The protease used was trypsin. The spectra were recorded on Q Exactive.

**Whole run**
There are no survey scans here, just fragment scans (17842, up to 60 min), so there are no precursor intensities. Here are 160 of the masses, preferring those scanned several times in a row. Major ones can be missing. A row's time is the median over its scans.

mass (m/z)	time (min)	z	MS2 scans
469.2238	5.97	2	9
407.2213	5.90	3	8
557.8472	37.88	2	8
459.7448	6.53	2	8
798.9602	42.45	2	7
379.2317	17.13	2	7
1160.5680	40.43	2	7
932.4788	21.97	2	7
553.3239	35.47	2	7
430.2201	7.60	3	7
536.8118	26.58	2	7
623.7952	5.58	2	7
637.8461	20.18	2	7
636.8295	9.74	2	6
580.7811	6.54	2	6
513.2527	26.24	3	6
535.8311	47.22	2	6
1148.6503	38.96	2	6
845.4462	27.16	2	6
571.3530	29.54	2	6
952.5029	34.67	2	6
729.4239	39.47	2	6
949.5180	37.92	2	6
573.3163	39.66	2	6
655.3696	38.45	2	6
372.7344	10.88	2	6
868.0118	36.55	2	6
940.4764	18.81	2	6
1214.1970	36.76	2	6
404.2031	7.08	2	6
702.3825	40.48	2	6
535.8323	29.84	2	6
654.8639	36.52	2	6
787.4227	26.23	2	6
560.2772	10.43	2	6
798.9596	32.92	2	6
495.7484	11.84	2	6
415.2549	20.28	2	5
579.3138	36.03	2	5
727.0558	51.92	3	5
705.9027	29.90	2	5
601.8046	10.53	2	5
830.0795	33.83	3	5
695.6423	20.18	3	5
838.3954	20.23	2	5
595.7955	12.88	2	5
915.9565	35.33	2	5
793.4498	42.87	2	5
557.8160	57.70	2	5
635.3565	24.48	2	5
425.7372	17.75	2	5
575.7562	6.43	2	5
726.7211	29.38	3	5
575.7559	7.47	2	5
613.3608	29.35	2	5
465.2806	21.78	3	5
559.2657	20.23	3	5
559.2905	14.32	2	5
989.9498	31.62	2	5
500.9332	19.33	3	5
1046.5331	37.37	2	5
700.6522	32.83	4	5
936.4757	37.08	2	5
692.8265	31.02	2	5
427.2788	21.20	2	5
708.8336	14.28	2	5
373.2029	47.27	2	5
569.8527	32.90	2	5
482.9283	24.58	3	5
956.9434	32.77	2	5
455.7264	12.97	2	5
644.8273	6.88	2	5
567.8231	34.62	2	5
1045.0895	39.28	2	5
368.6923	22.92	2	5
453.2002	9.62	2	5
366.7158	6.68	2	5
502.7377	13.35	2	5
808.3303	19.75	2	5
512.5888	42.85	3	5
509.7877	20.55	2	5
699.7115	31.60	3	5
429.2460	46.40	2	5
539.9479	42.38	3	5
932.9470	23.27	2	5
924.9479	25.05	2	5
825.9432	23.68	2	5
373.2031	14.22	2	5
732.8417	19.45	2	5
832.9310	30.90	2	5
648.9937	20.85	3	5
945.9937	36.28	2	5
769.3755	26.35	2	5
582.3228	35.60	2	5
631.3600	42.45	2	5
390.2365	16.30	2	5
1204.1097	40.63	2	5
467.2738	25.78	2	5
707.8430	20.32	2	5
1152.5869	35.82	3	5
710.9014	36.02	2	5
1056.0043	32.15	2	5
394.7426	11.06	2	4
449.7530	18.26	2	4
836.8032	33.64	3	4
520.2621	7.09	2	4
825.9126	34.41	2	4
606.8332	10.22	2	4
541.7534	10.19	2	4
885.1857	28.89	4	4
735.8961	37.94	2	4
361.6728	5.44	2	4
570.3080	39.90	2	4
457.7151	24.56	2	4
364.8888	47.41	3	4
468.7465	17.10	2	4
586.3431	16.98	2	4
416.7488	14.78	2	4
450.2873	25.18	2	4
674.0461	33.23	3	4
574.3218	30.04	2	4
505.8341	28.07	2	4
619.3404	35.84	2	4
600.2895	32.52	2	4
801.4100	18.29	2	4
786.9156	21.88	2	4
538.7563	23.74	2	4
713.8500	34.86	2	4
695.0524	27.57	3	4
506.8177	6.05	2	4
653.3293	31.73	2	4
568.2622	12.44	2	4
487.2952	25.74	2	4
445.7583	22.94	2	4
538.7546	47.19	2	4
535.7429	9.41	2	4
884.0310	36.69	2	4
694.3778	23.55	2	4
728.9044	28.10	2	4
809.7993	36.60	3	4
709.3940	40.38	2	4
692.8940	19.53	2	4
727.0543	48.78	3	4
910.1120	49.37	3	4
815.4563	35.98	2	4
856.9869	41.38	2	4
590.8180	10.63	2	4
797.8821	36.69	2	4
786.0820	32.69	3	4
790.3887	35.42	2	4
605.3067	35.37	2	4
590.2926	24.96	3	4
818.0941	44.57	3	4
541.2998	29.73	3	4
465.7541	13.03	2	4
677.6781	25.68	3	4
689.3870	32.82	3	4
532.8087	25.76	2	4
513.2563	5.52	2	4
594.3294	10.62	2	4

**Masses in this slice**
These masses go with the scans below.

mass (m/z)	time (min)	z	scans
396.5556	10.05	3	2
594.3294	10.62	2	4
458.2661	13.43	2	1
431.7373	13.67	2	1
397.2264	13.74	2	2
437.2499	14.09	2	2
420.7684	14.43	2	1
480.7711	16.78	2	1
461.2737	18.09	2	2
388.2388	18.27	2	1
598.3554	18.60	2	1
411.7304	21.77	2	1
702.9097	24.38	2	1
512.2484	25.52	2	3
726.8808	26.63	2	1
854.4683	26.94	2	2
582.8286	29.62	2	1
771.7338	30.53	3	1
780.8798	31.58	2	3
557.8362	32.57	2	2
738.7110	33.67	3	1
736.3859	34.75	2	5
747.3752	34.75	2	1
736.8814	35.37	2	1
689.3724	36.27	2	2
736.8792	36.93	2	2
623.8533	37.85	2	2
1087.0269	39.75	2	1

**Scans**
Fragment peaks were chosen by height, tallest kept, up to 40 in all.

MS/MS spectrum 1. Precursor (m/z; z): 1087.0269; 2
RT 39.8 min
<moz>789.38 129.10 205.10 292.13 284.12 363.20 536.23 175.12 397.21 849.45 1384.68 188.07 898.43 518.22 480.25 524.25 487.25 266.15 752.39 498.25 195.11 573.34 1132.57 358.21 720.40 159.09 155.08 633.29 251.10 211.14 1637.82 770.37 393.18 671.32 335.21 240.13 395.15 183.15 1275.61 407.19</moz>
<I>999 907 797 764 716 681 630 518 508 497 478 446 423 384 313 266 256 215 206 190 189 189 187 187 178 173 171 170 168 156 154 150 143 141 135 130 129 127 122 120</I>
Shortlist:
- DYKEPPPAPLFEPGELTSW, confident, 99%
Annotated peaks: 155.08 -> PG internal; 159.09 -> imm(W); 183.15 -> PL-CO internal; 195.11 -> PP internal; 205.10 -> y1; 211.14 -> PL internal; 251.10 -> a2; 266.15 -> PPA internal; 284.12 -> EPG internal; 292.13 -> y2; 358.21 -> PLF internal; 363.20 -> PPPA internal; 393.18 -> y3; 397.21 -> PGEL internal; 407.19 -> b3; 487.25 -> PLFE internal; 498.25 -> PGELT internal; 518.22 -> b4-H2O; 536.23 -> b4; 573.34 -> PPPAPL internal; 633.29 -> b5; 789.38 -> y7; 898.43 -> b8; 1275.61 -> y11; 1384.68 -> b12; 1637.82 -> y15

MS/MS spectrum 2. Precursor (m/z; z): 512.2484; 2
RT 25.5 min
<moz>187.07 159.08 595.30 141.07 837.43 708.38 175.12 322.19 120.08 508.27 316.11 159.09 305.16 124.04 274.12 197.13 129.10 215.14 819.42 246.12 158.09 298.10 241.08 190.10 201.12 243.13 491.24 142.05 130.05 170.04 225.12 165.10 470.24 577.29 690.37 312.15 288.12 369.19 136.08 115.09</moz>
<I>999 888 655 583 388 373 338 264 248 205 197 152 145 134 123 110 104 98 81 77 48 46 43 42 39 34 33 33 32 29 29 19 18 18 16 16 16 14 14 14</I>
Shortlist:
- GEELSWFR, confident, 99%
Annotated peaks: 120.08 -> imm(F); 158.09 -> y1-NH3; 159.08 -> a2; 159.09 -> imm(W); 175.12 -> y1; 187.07 -> b2; 201.12 -> LS internal; 215.14 -> EL-CO internal; 225.12 -> EL-H2O internal; 243.13 -> EL internal; 246.12 -> SW-CO internal; 274.12 -> SW internal; 288.12 -> a3; 298.10 -> b3-H2O; 305.16 -> y2-NH3; 316.11 -> b3; 322.19 -> y2; 491.24 -> y3-NH3; 508.27 -> y3; 577.29 -> y4-H2O; 595.30 -> y4; 690.37 -> y5-H2O; 708.38 -> y5; 819.42 -> y6-H2O; 837.43 -> y6

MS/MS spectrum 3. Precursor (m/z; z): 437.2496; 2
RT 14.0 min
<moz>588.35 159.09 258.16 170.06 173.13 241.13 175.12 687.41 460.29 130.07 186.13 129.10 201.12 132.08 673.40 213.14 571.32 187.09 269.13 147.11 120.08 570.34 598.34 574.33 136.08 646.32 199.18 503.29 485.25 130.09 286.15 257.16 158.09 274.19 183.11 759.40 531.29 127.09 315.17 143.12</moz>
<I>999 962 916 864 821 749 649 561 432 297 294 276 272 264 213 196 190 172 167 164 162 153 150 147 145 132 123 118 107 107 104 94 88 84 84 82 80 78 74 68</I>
Shortlist:
- WVQSVVR, confident, 99%
Annotated peaks: 158.09 -> y1-NH3; 159.09 -> imm(W); 175.12 -> y1; 257.16 -> y2-NH3; 258.16 -> a2; 274.19 -> y2; 286.15 -> b2; 315.17 -> VQS internal; 460.29 -> y4; 570.34 -> y5-H2O; 571.32 -> y5-NH3; 588.35 -> y5; 687.41 -> y6

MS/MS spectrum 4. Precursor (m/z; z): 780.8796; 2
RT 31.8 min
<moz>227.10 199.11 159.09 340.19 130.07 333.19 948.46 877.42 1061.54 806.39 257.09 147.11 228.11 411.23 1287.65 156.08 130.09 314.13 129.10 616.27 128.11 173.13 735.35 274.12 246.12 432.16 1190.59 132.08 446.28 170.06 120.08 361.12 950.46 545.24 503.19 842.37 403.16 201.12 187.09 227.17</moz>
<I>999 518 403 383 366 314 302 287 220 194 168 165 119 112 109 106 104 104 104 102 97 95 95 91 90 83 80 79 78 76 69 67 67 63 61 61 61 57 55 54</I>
Shortlist:
- WSPELAAAC[+57.0215]EIWK, confident, 99%
Annotated peaks: 129.10 -> y1-H2O; 130.09 -> y1-NH3; 147.11 -> y1; 159.09 -> imm(W); 246.12 -> a2; 274.12 -> b2; 314.13 -> SPE internal; 333.19 -> y2; 340.19 -> PEL internal; 361.12 -> AC[+57.0215]E internal; 403.16 -> C[+57.0215]EI internal; 411.23 -> PELA internal; 432.16 -> AAC[+57.0215]E internal; 446.28 -> y3; 735.35 -> y5; 806.39 -> y6; 877.42 -> y7; 948.46 -> y8; 1061.54 -> y9; 1190.59 -> y10; 1287.65 -> y11

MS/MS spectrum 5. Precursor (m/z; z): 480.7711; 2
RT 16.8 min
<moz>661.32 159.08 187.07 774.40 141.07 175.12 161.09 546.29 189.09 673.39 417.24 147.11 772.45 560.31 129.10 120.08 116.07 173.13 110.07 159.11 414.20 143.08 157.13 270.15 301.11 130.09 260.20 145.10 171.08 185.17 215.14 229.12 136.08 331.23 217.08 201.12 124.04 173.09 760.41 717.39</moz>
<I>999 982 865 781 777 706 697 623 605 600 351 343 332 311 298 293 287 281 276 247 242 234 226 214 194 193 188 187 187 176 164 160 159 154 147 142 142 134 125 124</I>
Shortlist:
- TSVLNDALK, confident, 99%
Annotated peaks: 129.10 -> y1-H2O; 130.09 -> y1-NH3; 147.11 -> y1; 161.09 -> a2; 171.08 -> b2-H2O; 189.09 -> b2; 260.20 -> y2; 270.15 -> b3-H2O; 301.11 -> NDA internal; 331.23 -> y3; 414.20 -> LNDA internal; 560.31 -> y5; 673.39 -> y6; 772.45 -> y7

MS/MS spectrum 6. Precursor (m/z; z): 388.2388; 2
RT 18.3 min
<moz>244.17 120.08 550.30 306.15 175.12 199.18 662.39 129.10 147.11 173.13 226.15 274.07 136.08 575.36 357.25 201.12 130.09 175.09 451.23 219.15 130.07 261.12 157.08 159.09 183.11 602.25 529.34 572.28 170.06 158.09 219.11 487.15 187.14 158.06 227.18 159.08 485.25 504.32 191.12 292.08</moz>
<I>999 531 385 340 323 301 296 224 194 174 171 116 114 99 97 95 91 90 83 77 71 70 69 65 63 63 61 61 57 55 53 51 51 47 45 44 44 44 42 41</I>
Shortlist:
- ISAFLPK, confident, 99%
Annotated peaks: 120.08 -> imm(F); 129.10 -> y1-H2O; 130.09 -> y1-NH3; 147.11 -> y1; 159.08 -> SA internal; 173.13 -> a2; 183.11 -> b2-H2O; 191.12 -> AF-CO internal; 201.12 -> b2; 219.11 -> AF internal; 226.15 -> y2-H2O; 244.17 -> y2; 306.15 -> SAF internal; 357.25 -> y3; 504.32 -> y4; 575.36 -> y5; 662.39 -> y6

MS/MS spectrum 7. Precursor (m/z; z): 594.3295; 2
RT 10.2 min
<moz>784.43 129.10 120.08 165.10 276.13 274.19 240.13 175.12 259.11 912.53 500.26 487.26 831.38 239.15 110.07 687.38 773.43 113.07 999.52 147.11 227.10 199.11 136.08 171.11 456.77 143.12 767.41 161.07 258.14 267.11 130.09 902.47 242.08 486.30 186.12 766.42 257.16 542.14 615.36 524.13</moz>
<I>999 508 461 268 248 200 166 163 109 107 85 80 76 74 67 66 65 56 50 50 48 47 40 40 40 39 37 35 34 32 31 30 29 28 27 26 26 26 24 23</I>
Shortlist:
- FQKPGGSPITR, possible, 50%
- FQKPGGSPLTR, possible, 50%
Annotated peaks, assuming the first: 120.08 -> imm(F); 175.12 -> y1; 257.16 -> QK internal; 259.11 -> b2-NH3; 276.13 -> b2; 456.77 -> y9²⁺; 486.30 -> y4; 687.38 -> y7; 766.42 -> y8-H2O; 767.41 -> y8-NH3; 784.43 -> y8; 912.53 -> y9

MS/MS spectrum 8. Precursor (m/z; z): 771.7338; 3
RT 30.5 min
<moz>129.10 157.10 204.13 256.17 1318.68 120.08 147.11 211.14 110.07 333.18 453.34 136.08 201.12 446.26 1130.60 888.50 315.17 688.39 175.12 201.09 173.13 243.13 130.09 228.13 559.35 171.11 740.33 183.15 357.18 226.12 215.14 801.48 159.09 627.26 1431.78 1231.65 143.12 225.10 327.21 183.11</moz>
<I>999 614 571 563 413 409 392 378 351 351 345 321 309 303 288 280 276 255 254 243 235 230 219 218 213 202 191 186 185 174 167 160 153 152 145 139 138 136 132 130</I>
Shortlist:
- VGVAEAMSHISTGGGASLELLEGK, confident, 99%
Annotated peaks: 110.07 -> imm(H); 129.10 -> a2; 130.09 -> y1-NH3; 143.12 -> VA-CO internal; 147.11 -> y1; 157.10 -> b2; 171.11 -> VA internal; 173.13 -> IS-CO internal; 183.11 -> IS-H2O internal; 201.09 -> AE internal; 201.12 -> IS internal; 204.13 -> y2; 215.14 -> LE-CO internal; 225.10 -> SH internal; 228.13 -> GVA internal; 243.13 -> LE internal; 256.17 -> b3; 315.17 -> y3-H2O; 327.21 -> b4; 333.18 -> y3; 357.18 -> GVAE internal; 446.26 -> y4; 559.35 -> y5; 688.39 -> y6; 801.48 -> y7; 888.50 -> y8; 1130.60 -> y12; 1231.65 -> y13; 1318.68 -> y14; 1431.78 -> y15

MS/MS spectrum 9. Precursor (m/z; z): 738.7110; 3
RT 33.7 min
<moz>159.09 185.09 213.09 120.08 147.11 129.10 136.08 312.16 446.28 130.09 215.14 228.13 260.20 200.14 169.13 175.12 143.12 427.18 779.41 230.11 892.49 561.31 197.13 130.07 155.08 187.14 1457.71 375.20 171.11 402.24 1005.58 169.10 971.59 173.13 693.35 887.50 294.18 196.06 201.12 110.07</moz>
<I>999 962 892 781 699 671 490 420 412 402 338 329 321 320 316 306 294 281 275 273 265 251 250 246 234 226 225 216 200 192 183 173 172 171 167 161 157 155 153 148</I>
Shortlist:
- DPVDYGRPANEVNLVEWLK, probable, 90%
Annotated peaks: 129.10 -> y1-H2O; 130.09 -> y1-NH3; 136.08 -> imm(Y); 147.11 -> y1; 159.09 -> imm(W); 169.10 -> PA internal; 169.13 -> PV-CO internal; 185.09 -> a2; 197.13 -> PV internal; 200.14 -> NL-CO internal; 213.09 -> b2; 228.13 -> NL internal; 260.20 -> y2; 312.16 -> b3; 427.18 -> b4; 446.28 -> y3

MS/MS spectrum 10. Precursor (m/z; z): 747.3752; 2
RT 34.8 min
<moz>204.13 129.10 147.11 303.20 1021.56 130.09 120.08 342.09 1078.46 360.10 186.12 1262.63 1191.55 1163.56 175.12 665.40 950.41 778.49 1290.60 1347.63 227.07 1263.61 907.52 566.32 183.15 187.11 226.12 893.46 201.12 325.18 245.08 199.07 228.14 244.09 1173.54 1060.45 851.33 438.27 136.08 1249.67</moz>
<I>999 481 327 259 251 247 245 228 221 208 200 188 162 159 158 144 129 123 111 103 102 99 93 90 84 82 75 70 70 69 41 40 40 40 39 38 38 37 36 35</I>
Shortlist:
- EDDLNEIVQLVGK plus a sodium ion in place of a proton (+21.982 Da), site not determined, probable, 90%
Annotated peaks: 129.10 -> y1-H2O; 130.09 -> y1-NH3; 147.11 -> y1; 186.12 -> y2-H2O; 187.11 -> y2-NH3; 204.13 -> y2; 227.07 -> b2-H2O; 228.14 -> LN internal; 245.08 -> b2; 303.20 -> y3; 342.09 -> b3-H2O; 360.10 -> b3; 851.33 -> b7; 907.52 -> y8; 950.41 -> b8; 1021.56 -> y9; 1060.45 -> b9-H2O; 1078.46 -> b9; 1163.56 -> a10; 1173.54 -> b10-H2O; 1191.55 -> b10; 1249.67 -> y11; 1262.63 -> a11; 1290.60 -> b11; 1347.63 -> b12

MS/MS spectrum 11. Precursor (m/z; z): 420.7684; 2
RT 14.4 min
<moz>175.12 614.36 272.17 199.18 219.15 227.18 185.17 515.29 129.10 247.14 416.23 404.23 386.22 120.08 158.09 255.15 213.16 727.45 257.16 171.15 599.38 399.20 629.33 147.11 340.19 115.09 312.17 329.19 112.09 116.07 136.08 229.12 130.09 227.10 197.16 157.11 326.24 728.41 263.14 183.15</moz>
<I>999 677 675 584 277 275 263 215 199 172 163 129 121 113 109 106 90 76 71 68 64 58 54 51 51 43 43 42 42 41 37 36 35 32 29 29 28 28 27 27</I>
Shortlist:
- IIVVSGPR, confident, 99%
Annotated peaks: 112.09 -> imm(R-NH3); 157.11 -> y1-H2O; 158.09 -> y1-NH3; 175.12 -> y1; 185.17 -> IV-CO internal; 199.18 -> a2; 213.16 -> IV internal; 227.18 -> b2; 255.15 -> y2-NH3; 272.17 -> y2; 312.17 -> y3-NH3; 326.24 -> b3; 329.19 -> y3; 399.20 -> y4-NH3; 416.23 -> y4; 515.29 -> y5; 614.36 -> y6; 727.45 -> y7

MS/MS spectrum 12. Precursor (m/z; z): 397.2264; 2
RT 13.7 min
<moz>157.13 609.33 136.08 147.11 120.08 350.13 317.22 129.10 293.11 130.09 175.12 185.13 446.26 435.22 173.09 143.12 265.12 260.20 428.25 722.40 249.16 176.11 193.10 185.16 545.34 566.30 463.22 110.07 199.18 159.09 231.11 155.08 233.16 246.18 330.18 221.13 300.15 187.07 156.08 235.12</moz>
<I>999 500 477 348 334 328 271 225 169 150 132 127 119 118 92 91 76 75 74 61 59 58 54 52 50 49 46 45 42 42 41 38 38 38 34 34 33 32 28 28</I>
Shortlist:
- ALYEGIK, probable, 90%
Annotated peaks: 129.10 -> y1-H2O; 130.09 -> y1-NH3; 136.08 -> imm(Y); 147.11 -> y1; 157.13 -> a2; 185.13 -> b2; 187.07 -> EG internal; 260.20 -> y2; 265.12 -> YE-CO internal; 293.11 -> YE internal; 300.15 -> EGI internal; 317.22 -> y3; 330.18 -> b3-H2O; 350.13 -> YEG internal; 428.25 -> y4-H2O; 446.26 -> y4; 463.22 -> LYEG internal; 609.33 -> y5; 722.40 -> y6

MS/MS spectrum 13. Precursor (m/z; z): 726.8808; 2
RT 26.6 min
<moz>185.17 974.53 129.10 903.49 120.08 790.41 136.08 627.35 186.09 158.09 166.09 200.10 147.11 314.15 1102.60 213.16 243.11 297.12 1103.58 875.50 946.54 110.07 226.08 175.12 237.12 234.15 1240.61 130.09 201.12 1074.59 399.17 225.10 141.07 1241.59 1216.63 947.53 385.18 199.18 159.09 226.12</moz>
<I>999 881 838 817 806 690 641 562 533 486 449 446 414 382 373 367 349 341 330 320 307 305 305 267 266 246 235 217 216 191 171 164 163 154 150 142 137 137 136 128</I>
Shortlist:
- LLREDYLAQNAF, confident, 99%
Annotated peaks: 120.08 -> imm(F); 136.08 -> imm(Y); 166.09 -> y1; 199.18 -> a2; 237.12 -> y2; 314.15 -> AQN internal; 385.18 -> AQNA internal; 627.35 -> b5; 790.41 -> b6; 875.50 -> a7; 903.49 -> b7; 946.54 -> a8; 974.53 -> b8; 1074.59 -> a9; 1102.60 -> b9; 1216.63 -> b10

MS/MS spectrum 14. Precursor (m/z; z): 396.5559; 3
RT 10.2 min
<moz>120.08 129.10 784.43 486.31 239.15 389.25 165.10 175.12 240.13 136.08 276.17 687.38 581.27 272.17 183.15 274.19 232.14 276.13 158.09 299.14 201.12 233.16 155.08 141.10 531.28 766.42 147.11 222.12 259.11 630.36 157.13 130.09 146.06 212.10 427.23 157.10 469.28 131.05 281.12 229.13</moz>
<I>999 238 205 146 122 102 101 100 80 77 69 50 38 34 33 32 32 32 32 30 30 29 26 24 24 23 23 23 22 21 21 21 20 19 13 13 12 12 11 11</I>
Shortlist:
- FQKPGGSPITR, possible, 50%
- FQKPGGSPLTR, possible, 50%
Annotated peaks, assuming the first: 120.08 -> imm(F); 155.08 -> PG internal; 158.09 -> y1-NH3; 175.12 -> y1; 212.10 -> PGG internal; 259.11 -> b2-NH3; 276.13 -> b2; 276.17 -> y2; 299.14 -> PGGS internal; 389.25 -> y3; 469.28 -> y4-NH3; 486.31 -> y4; 630.36 -> y6; 687.38 -> y7; 766.42 -> y8-H2O; 784.43 -> y8

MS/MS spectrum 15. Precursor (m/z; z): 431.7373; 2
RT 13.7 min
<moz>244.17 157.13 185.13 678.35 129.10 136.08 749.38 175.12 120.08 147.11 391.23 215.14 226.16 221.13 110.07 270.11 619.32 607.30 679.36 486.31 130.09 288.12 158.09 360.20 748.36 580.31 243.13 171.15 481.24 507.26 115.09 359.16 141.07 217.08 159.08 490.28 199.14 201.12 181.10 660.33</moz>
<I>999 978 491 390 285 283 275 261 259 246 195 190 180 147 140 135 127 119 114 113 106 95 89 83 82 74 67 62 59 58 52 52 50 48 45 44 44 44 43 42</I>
Shortlist:
- LAASEFPK, confident, 99%
Annotated peaks: 120.08 -> imm(F); 129.10 -> y1-H2O; 130.09 -> y1-NH3; 141.07 -> AS-H2O internal; 147.11 -> y1; 157.13 -> a2; 159.08 -> AS internal; 185.13 -> b2; 217.08 -> SE internal; 226.16 -> y2-H2O; 244.17 -> y2; 270.11 -> ASE-H2O internal; 288.12 -> ASE internal; 359.16 -> AASE internal; 391.23 -> y3; 607.30 -> y5; 660.33 -> y6-H2O; 678.35 -> y6; 749.38 -> y7

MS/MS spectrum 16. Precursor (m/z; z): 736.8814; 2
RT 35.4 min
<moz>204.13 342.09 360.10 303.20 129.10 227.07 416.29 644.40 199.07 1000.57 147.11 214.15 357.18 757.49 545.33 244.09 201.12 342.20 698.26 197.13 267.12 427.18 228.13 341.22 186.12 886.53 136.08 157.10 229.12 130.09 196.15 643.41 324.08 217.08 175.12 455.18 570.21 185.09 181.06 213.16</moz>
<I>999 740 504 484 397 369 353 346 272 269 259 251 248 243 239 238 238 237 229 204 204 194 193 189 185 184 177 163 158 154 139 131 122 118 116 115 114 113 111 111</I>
Against scan 10, this peptide measures about 20.99 Da lighter. The peaks in common include that scan's b3, y1, y2 and y3. Moved by the same mass: that scan's y8 to 886.53, y9 to 1000.57.
Shortlist:
- EDDLNEIVQ[+0.9840]LVGK, confident, 99%
Annotated peaks: 129.10 -> y1-H2O; 130.09 -> y1-NH3; 147.11 -> y1; 157.10 -> VG internal; 186.12 -> y2-H2O; 201.12 -> DL-CO internal; 204.13 -> y2; 213.16 -> IV internal; 217.08 -> a2; 227.07 -> b2-H2O; 228.13 -> LN internal; 229.12 -> DL internal; 244.09 -> NE internal; 303.20 -> y3; 342.09 -> b3-H2O; 342.20 -> EIV internal; 357.18 -> LNE internal; 360.10 -> b3; 416.29 -> y4; 455.18 -> b4-H2O; 545.33 -> y5; 570.21 -> b5-NH3; 644.40 -> y6; 698.26 -> b6-H2O; 757.49 -> y7; 886.53 -> y8; 1000.57 -> y9

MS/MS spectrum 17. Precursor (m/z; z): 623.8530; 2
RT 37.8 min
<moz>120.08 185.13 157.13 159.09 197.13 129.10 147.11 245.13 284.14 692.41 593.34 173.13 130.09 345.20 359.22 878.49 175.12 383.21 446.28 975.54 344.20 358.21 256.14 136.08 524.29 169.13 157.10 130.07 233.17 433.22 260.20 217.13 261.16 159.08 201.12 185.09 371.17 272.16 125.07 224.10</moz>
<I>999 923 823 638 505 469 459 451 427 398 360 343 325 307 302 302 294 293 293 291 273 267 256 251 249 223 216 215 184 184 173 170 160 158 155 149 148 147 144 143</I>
Shortlist:
- IASPWVFWLK, confident, 99%
Annotated peaks: 120.08 -> imm(F); 129.10 -> y1-H2O; 130.09 -> y1-NH3; 147.11 -> y1; 157.10 -> SP-CO internal; 157.13 -> a2; 159.08 -> AS internal; 159.09 -> imm(W); 185.09 -> SP internal; 185.13 -> b2; 256.14 -> PW-CO internal; 260.20 -> y2; 272.16 -> b3; 284.14 -> PW internal; 371.17 -> SPW internal; 383.21 -> PWV internal; 433.22 -> WVF internal; 446.28 -> y3; 593.34 -> y4; 692.41 -> y5; 878.49 -> y6; 975.54 -> y7

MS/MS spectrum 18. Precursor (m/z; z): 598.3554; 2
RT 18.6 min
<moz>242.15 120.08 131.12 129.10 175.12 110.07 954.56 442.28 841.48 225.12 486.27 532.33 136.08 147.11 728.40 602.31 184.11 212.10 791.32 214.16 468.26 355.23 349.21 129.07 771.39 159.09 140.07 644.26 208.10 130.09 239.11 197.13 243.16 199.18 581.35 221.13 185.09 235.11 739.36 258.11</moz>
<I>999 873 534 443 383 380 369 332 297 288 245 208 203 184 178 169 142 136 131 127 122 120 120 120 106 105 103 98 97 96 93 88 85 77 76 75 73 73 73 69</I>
Shortlist:
- LQILEIHTTK, probable, 95%
Annotated peaks: 110.07 -> imm(H); 129.10 -> y1-H2O; 130.09 -> y1-NH3; 147.11 -> y1; 214.16 -> a2; 225.12 -> b2-NH3; 239.11 -> HT internal; 242.15 -> b2; 349.21 -> y3; 355.23 -> b3; 468.26 -> y4-H2O; 486.27 -> y4; 581.35 -> y5-H2O; 728.40 -> y6; 841.48 -> y7; 954.56 -> y8

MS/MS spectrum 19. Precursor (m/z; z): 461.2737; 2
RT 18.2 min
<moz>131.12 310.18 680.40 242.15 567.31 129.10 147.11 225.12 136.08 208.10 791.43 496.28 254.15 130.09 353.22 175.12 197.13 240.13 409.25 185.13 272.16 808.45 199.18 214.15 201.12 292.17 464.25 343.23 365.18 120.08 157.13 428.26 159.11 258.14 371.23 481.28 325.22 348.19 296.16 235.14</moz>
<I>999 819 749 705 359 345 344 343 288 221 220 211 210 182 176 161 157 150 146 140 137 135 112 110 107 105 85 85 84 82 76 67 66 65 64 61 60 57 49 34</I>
Shortlist:
- LQLASVYK, confident, 99%
Annotated peaks: 129.10 -> y1-H2O; 130.09 -> y1-NH3; 136.08 -> imm(Y); 147.11 -> y1; 157.13 -> LA-CO internal; 185.13 -> LA internal; 214.15 -> a2; 225.12 -> b2-NH3; 240.13 -> ASV-H2O internal; 242.15 -> b2; 254.15 -> LAS-H2O internal; 258.14 -> ASV internal; 272.16 -> LAS internal; 292.17 -> y2-H2O; 310.18 -> y2; 371.23 -> LASV internal; 409.25 -> y3; 496.28 -> y4; 567.31 -> y5; 680.40 -> y6; 791.43 -> y7-NH3; 808.45 -> y7

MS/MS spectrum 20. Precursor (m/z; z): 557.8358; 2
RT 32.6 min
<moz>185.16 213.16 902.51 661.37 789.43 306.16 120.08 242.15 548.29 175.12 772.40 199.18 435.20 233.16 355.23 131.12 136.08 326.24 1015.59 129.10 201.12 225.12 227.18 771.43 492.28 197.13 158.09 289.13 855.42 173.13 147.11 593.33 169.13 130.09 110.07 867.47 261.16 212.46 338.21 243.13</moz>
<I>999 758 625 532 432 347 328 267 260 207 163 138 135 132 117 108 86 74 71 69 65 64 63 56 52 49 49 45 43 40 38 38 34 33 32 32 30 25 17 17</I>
Shortlist:
- VLLQLLEMR, confident, 99%
Annotated peaks: 158.09 -> y1-NH3; 175.12 -> y1; 185.16 -> a2; 199.18 -> LL-CO internal; 213.16 -> b2; 225.12 -> LE-H2O internal; 227.18 -> LL internal; 242.15 -> LQ internal; 243.13 -> LE internal; 289.13 -> y2-NH3; 306.16 -> y2; 326.24 -> b3; 355.23 -> LLQ internal; 435.20 -> y3; 548.29 -> y4; 661.37 -> y5; 772.40 -> y6-NH3; 789.43 -> y6; 902.51 -> y7

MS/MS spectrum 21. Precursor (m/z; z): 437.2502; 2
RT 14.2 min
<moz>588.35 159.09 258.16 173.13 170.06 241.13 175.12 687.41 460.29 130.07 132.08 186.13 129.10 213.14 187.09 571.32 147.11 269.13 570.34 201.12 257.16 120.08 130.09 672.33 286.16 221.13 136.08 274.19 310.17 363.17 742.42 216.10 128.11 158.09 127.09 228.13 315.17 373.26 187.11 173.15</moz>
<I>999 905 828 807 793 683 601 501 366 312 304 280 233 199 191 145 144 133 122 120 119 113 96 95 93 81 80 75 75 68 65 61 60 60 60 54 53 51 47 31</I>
Same precursor as scan 3 and at about the same time. Recurring here: that scan's b2, y1, y2, y4, y5 and y6.
Shortlist:
- WVQSVVR, confident, 99%
Annotated peaks: 158.09 -> y1-NH3; 159.09 -> imm(W); 175.12 -> y1; 187.11 -> SV internal; 216.10 -> QS internal; 228.13 -> VQ internal; 257.16 -> y2-NH3; 258.16 -> a2; 274.19 -> y2; 286.16 -> b2; 315.17 -> VQS internal; 373.26 -> y3; 460.29 -> y4; 570.34 -> y5-H2O; 571.32 -> y5-NH3; 588.35 -> y5; 687.41 -> y6

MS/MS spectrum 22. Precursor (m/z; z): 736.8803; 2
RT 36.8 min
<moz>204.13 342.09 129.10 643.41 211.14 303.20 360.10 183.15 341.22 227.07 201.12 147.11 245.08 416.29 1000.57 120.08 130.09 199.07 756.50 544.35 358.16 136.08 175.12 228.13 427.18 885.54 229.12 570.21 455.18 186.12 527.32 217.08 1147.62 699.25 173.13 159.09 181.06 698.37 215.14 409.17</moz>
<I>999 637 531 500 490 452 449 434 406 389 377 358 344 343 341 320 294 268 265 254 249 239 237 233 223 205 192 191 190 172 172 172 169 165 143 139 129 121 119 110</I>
Same precursor as scan 16. A modification may sit on another residue here, which would move the fragments between the two sites. Recurring here: scan 16's b3, y1, y2, y3, y4 and y9.
Shortlist:
- EDDLN[+0.9840]EIVQLVGK, confident, 99%
Annotated peaks: 129.10 -> y1-H2O; 130.09 -> y1-NH3; 147.11 -> y1; 186.12 -> y2-H2O; 201.12 -> DL-CO internal; 204.13 -> y2; 217.08 -> a2; 227.07 -> b2-H2O; 228.13 -> VQ internal; 229.12 -> DL internal; 245.08 -> b2; 303.20 -> y3; 341.22 -> IVQ internal; 342.09 -> b3-H2O; 358.16 -> LN[+0.9840]E internal; 360.10 -> b3; 416.29 -> y4; 455.18 -> b4-H2O; 527.32 -> y5-NH3; 544.35 -> y5; 570.21 -> b5-H2O; 643.41 -> y6; 699.25 -> b6-H2O; 756.50 -> y7; 885.54 -> y8; 1000.57 -> y9

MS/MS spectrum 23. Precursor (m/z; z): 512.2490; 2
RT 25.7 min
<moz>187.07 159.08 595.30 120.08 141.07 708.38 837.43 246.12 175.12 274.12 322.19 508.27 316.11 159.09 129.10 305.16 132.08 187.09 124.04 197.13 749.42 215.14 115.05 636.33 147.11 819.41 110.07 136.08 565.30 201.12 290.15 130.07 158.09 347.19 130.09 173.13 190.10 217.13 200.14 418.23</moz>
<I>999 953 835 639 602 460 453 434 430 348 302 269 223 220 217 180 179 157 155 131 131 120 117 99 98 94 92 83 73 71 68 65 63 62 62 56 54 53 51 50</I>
The same precursor as scan 2 and at about the same time. Recurring here: scan 2's b2, b3, y1, y2, y3, y4, y5 and y6.
Shortlist:
- GEELSWFR, confident, 99%
Annotated peaks: 120.08 -> imm(F); 158.09 -> y1-NH3; 159.08 -> a2; 159.09 -> imm(W); 173.13 -> LS-CO internal; 175.12 -> y1; 187.07 -> b2; 201.12 -> LS internal; 246.12 -> SW-CO internal; 274.12 -> SW internal; 305.16 -> y2-NH3; 316.11 -> b3; 322.19 -> y2; 508.27 -> y3; 595.30 -> y4; 708.38 -> y5; 819.41 -> y6-H2O; 837.43 -> y6

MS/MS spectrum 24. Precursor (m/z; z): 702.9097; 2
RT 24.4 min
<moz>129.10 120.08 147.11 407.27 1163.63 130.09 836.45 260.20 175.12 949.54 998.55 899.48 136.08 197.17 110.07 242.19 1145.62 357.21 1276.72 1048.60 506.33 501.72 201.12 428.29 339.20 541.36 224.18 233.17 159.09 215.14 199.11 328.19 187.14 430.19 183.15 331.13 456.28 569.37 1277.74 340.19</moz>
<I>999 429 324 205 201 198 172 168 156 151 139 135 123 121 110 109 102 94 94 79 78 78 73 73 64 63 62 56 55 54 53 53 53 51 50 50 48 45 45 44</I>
Shortlist: not identified

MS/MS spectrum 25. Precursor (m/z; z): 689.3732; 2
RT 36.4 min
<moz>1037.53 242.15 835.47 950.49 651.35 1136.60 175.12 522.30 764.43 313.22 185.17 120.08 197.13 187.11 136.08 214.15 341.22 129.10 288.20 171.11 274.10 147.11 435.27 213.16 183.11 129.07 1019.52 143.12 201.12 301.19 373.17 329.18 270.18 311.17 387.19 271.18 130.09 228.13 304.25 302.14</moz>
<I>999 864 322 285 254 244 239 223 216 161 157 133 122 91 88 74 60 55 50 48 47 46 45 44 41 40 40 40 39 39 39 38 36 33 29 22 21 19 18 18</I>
Shortlist:
- AGLVSDAIESFIR, confident, 99%
Annotated peaks: 120.08 -> imm(F); 129.07 -> b2; 143.12 -> GL-CO internal; 171.11 -> GL internal; 175.12 -> y1; 185.17 -> LV-CO internal; 187.11 -> VS internal; 213.16 -> LV internal; 214.15 -> a3; 242.15 -> b3; 270.18 -> GLV internal; 271.18 -> y2-NH3; 274.10 -> SDA internal; 288.20 -> y2; 302.14 -> VSD internal; 313.22 -> a4; 341.22 -> b4; 373.17 -> VSDA internal; 387.19 -> SDAI internal; 435.27 -> y3; 522.30 -> y4; 651.35 -> y5; 764.43 -> y6; 835.47 -> y7; 950.49 -> y8; 1019.52 -> y9-H2O; 1037.53 -> y9; 1136.60 -> y10

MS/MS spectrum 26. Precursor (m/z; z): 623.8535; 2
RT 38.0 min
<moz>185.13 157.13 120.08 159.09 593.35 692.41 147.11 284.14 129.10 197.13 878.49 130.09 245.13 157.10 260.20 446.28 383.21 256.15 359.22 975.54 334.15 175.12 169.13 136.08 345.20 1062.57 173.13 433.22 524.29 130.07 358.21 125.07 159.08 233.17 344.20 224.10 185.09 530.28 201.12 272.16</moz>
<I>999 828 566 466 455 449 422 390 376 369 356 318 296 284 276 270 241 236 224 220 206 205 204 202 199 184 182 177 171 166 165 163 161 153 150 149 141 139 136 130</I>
The same precursor as scan 17 and at about the same time. The peaks in common include scan 17's b3, y1, y2, y3, y4, y5, y6 and y7.
Shortlist:
- IASPWVFWLK, confident, 99%
Annotated peaks: 120.08 -> imm(F); 129.10 -> y1-H2O; 130.09 -> y1-NH3; 147.11 -> y1; 157.10 -> SP-CO internal; 157.13 -> a2; 159.08 -> AS internal; 159.09 -> imm(W); 185.09 -> SP internal; 185.13 -> b2; 256.15 -> PW-CO internal; 260.20 -> y2; 272.16 -> b3; 284.14 -> PW internal; 334.15 -> FW internal; 383.21 -> PWV internal; 433.22 -> WVF internal; 446.28 -> y3; 530.28 -> PWVF internal; 593.35 -> y4; 692.41 -> y5; 878.49 -> y6; 975.54 -> y7; 1062.57 -> y8

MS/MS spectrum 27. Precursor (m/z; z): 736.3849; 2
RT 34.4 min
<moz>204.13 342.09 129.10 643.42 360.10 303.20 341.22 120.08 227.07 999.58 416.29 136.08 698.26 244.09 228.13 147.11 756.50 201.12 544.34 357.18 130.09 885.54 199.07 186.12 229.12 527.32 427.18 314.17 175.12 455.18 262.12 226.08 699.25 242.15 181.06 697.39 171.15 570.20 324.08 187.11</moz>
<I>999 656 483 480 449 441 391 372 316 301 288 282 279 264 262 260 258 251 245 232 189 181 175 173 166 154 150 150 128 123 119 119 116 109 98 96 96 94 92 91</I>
Compared with scan 22, the neutral mass is about 0.99 Da lighter. Shared peaks include scan 22's y1, y2, y3, y4, y5, y6, y7 and y8. Moved by the same mass: scan 22's y9 to 999.58.
Shortlist:
- EDDLNEIVQLVGK, confident, 99%
Annotated peaks: 129.10 -> y1-H2O; 130.09 -> y1-NH3; 147.11 -> y1; 186.12 -> y2-H2O; 187.11 -> y2-NH3; 201.12 -> DL-CO internal; 204.13 -> y2; 226.08 -> NE-H2O internal; 227.07 -> b2-H2O; 228.13 -> LN internal; 229.12 -> DL internal; 242.15 -> QL internal; 244.09 -> NE internal; 303.20 -> y3; 341.22 -> IVQ internal; 342.09 -> b3-H2O; 357.18 -> LNE internal; 360.10 -> b3; 416.29 -> y4; 455.18 -> b4-H2O; 527.32 -> y5-NH3; 544.34 -> y5; 570.20 -> b5-NH3; 643.42 -> y6; 698.26 -> b6-H2O; 699.25 -> b6-NH3; 756.50 -> y7; 885.54 -> y8; 999.58 -> y9

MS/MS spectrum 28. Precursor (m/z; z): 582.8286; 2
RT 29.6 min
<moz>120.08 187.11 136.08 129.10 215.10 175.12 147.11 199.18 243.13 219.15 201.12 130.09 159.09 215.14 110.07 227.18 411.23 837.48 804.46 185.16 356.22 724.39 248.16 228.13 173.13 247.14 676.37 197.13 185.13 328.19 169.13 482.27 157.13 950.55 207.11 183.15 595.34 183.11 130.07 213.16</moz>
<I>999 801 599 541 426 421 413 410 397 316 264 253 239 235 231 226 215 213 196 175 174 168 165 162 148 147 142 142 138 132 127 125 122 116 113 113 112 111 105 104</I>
Shortlist:
- DVILELAYTK, confident, 99%
Annotated peaks: 129.10 -> y1-H2O; 130.09 -> y1-NH3; 136.08 -> imm(Y); 147.11 -> y1; 187.11 -> a2; 215.10 -> b2; 248.16 -> y2; 328.19 -> b3; 356.22 -> ILE internal; 411.23 -> y3; 482.27 -> y4; 595.34 -> y5; 724.39 -> y6; 837.48 -> y7; 950.55 -> y8

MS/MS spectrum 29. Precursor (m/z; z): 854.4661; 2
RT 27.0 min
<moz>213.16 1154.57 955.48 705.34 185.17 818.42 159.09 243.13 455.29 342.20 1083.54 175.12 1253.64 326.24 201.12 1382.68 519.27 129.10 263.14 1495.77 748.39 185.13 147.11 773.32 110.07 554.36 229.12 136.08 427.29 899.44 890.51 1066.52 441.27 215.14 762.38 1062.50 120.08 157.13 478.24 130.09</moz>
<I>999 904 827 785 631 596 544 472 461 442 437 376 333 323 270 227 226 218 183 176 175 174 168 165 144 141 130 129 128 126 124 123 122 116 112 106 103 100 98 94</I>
Shortlist:
- LVLEVAQHLGENMVR, confident, 99%
Annotated peaks: 110.07 -> imm(H); 175.12 -> y1; 185.17 -> a2; 201.12 -> EV-CO internal; 213.16 -> b2; 215.14 -> LE-CO internal; 229.12 -> EV internal; 243.13 -> LE internal; 326.24 -> b3; 342.20 -> VLE internal; 427.29 -> a4; 441.27 -> VLEV internal; 455.29 -> b4; 478.24 -> y8²⁺; 519.27 -> y4; 554.36 -> b5; 705.34 -> y6; 748.39 -> y13²⁺; 818.42 -> y7; 890.51 -> b8; 955.48 -> y8; 1066.52 -> y9-NH3; 1083.54 -> y9; 1154.57 -> y10; 1253.64 -> y11; 1382.68 -> y12; 1495.77 -> y13

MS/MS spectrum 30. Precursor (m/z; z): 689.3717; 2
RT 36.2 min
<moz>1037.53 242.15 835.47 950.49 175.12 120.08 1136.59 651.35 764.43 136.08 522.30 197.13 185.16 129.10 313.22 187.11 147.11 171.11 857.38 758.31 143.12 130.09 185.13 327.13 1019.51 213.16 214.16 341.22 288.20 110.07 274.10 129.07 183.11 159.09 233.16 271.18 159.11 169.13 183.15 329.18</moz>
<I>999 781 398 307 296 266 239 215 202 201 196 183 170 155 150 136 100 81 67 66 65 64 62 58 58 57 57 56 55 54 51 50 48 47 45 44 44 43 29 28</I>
The same precursor as scan 25 and at about the same time. Recurring here: scan 25's y2, y4, y5, y6, y7, y8, y9 and y10.
Shortlist:
- AGLVSDAIESFIR, confident, 99%
Annotated peaks: 120.08 -> imm(F); 129.07 -> b2; 143.12 -> GL-CO internal; 159.11 -> VS-CO internal; 171.11 -> GL internal; 175.12 -> y1; 185.13 -> AI internal; 185.16 -> LV-CO internal; 187.11 -> VS internal; 213.16 -> LV internal; 214.16 -> a3; 242.15 -> b3; 271.18 -> y2-NH3; 274.10 -> SDA internal; 288.20 -> y2; 313.22 -> a4; 341.22 -> b4; 522.30 -> y4; 651.35 -> y5; 764.43 -> y6; 835.47 -> y7; 950.49 -> y8; 1019.51 -> y9-H2O; 1037.53 -> y9; 1136.59 -> y10

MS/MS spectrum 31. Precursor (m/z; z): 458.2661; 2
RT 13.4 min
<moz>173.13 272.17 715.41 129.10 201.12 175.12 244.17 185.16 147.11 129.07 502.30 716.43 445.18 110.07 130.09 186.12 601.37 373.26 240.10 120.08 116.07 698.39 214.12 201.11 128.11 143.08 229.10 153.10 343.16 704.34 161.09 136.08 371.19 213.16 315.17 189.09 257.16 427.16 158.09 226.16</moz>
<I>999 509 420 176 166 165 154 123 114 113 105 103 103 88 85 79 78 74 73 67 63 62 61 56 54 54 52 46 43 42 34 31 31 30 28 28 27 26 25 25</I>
Shortlist:
- TVNVEVVR, probable, 90%
Annotated peaks: 158.09 -> y1-NH3; 173.13 -> a2; 175.12 -> y1; 186.12 -> VN-CO internal; 201.12 -> b2; 214.12 -> VN internal; 257.16 -> y2-NH3; 315.17 -> b3; 343.16 -> NVE internal; 373.26 -> y3; 502.30 -> y4; 601.37 -> y5; 698.39 -> y6-NH3; 715.41 -> y6

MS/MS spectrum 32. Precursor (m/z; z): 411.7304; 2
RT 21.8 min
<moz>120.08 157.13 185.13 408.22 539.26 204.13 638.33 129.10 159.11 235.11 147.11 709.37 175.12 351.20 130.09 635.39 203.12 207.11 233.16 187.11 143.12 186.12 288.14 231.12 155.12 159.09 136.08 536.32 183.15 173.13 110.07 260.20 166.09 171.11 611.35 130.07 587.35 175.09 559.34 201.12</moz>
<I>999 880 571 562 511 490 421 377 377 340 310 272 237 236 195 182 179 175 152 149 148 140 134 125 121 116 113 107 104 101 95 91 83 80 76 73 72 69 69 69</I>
Shortlist:
- LAVMGFGK, confident, 99%
Annotated peaks: 120.08 -> imm(F); 129.10 -> y1-H2O; 130.09 -> y1-NH3; 143.12 -> AV-CO internal; 147.11 -> y1; 157.13 -> a2; 171.11 -> AV internal; 185.13 -> b2; 186.12 -> y2-H2O; 187.11 -> y2-NH3; 203.12 -> VM-CO internal; 204.13 -> y2; 231.12 -> VM internal; 288.14 -> VMG internal; 351.20 -> y3; 408.22 -> y4; 539.26 -> y5; 638.33 -> y6; 709.37 -> y7

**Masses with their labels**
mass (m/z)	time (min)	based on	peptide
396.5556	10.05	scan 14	FQKPGGSPITR (I or L uncertain)
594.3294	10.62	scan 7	FQKPGGSPITR (I or L uncertain)
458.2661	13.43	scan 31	TVNVEVVR
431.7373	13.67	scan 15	LAASEFPK
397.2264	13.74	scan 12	ALYEGIK
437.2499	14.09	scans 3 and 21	WVQSVVR
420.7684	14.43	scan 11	IIVVSGPR
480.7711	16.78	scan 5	TSVLNDALK
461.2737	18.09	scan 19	LQLASVYK
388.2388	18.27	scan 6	ISAFLPK
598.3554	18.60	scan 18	LQILEIHTTK
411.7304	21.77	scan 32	LAVMGFGK
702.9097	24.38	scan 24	not assigned
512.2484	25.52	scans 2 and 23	GEELSWFR
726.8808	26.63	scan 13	LLREDYLAQNAF
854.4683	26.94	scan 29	LVLEVAQHLGENMVR
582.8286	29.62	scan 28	DVILELAYTK
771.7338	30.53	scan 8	VGVAEAMSHISTGGGASLELLEGK
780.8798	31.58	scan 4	WSPELAAAC[+57.0215]EIWK
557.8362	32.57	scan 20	VLLQLLEMR
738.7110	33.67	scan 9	DPVDYGRPANEVNLVEWLK
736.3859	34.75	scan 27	EDDLNEIVQLVGK
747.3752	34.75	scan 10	EDDLNEIVQLVGK and a sodium ion in place of a proton (+21.982 Da), position not fixed by the fragments
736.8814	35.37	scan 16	EDDLNEIVQ[+0.9840]LVGK
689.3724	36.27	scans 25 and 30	AGLVSDAIESFIR
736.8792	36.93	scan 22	EDDLN[+0.9840]EIVQLVGK
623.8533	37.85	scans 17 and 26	IASPWVFWLK
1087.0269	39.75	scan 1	DYKEPPPAPLFEPGELTSW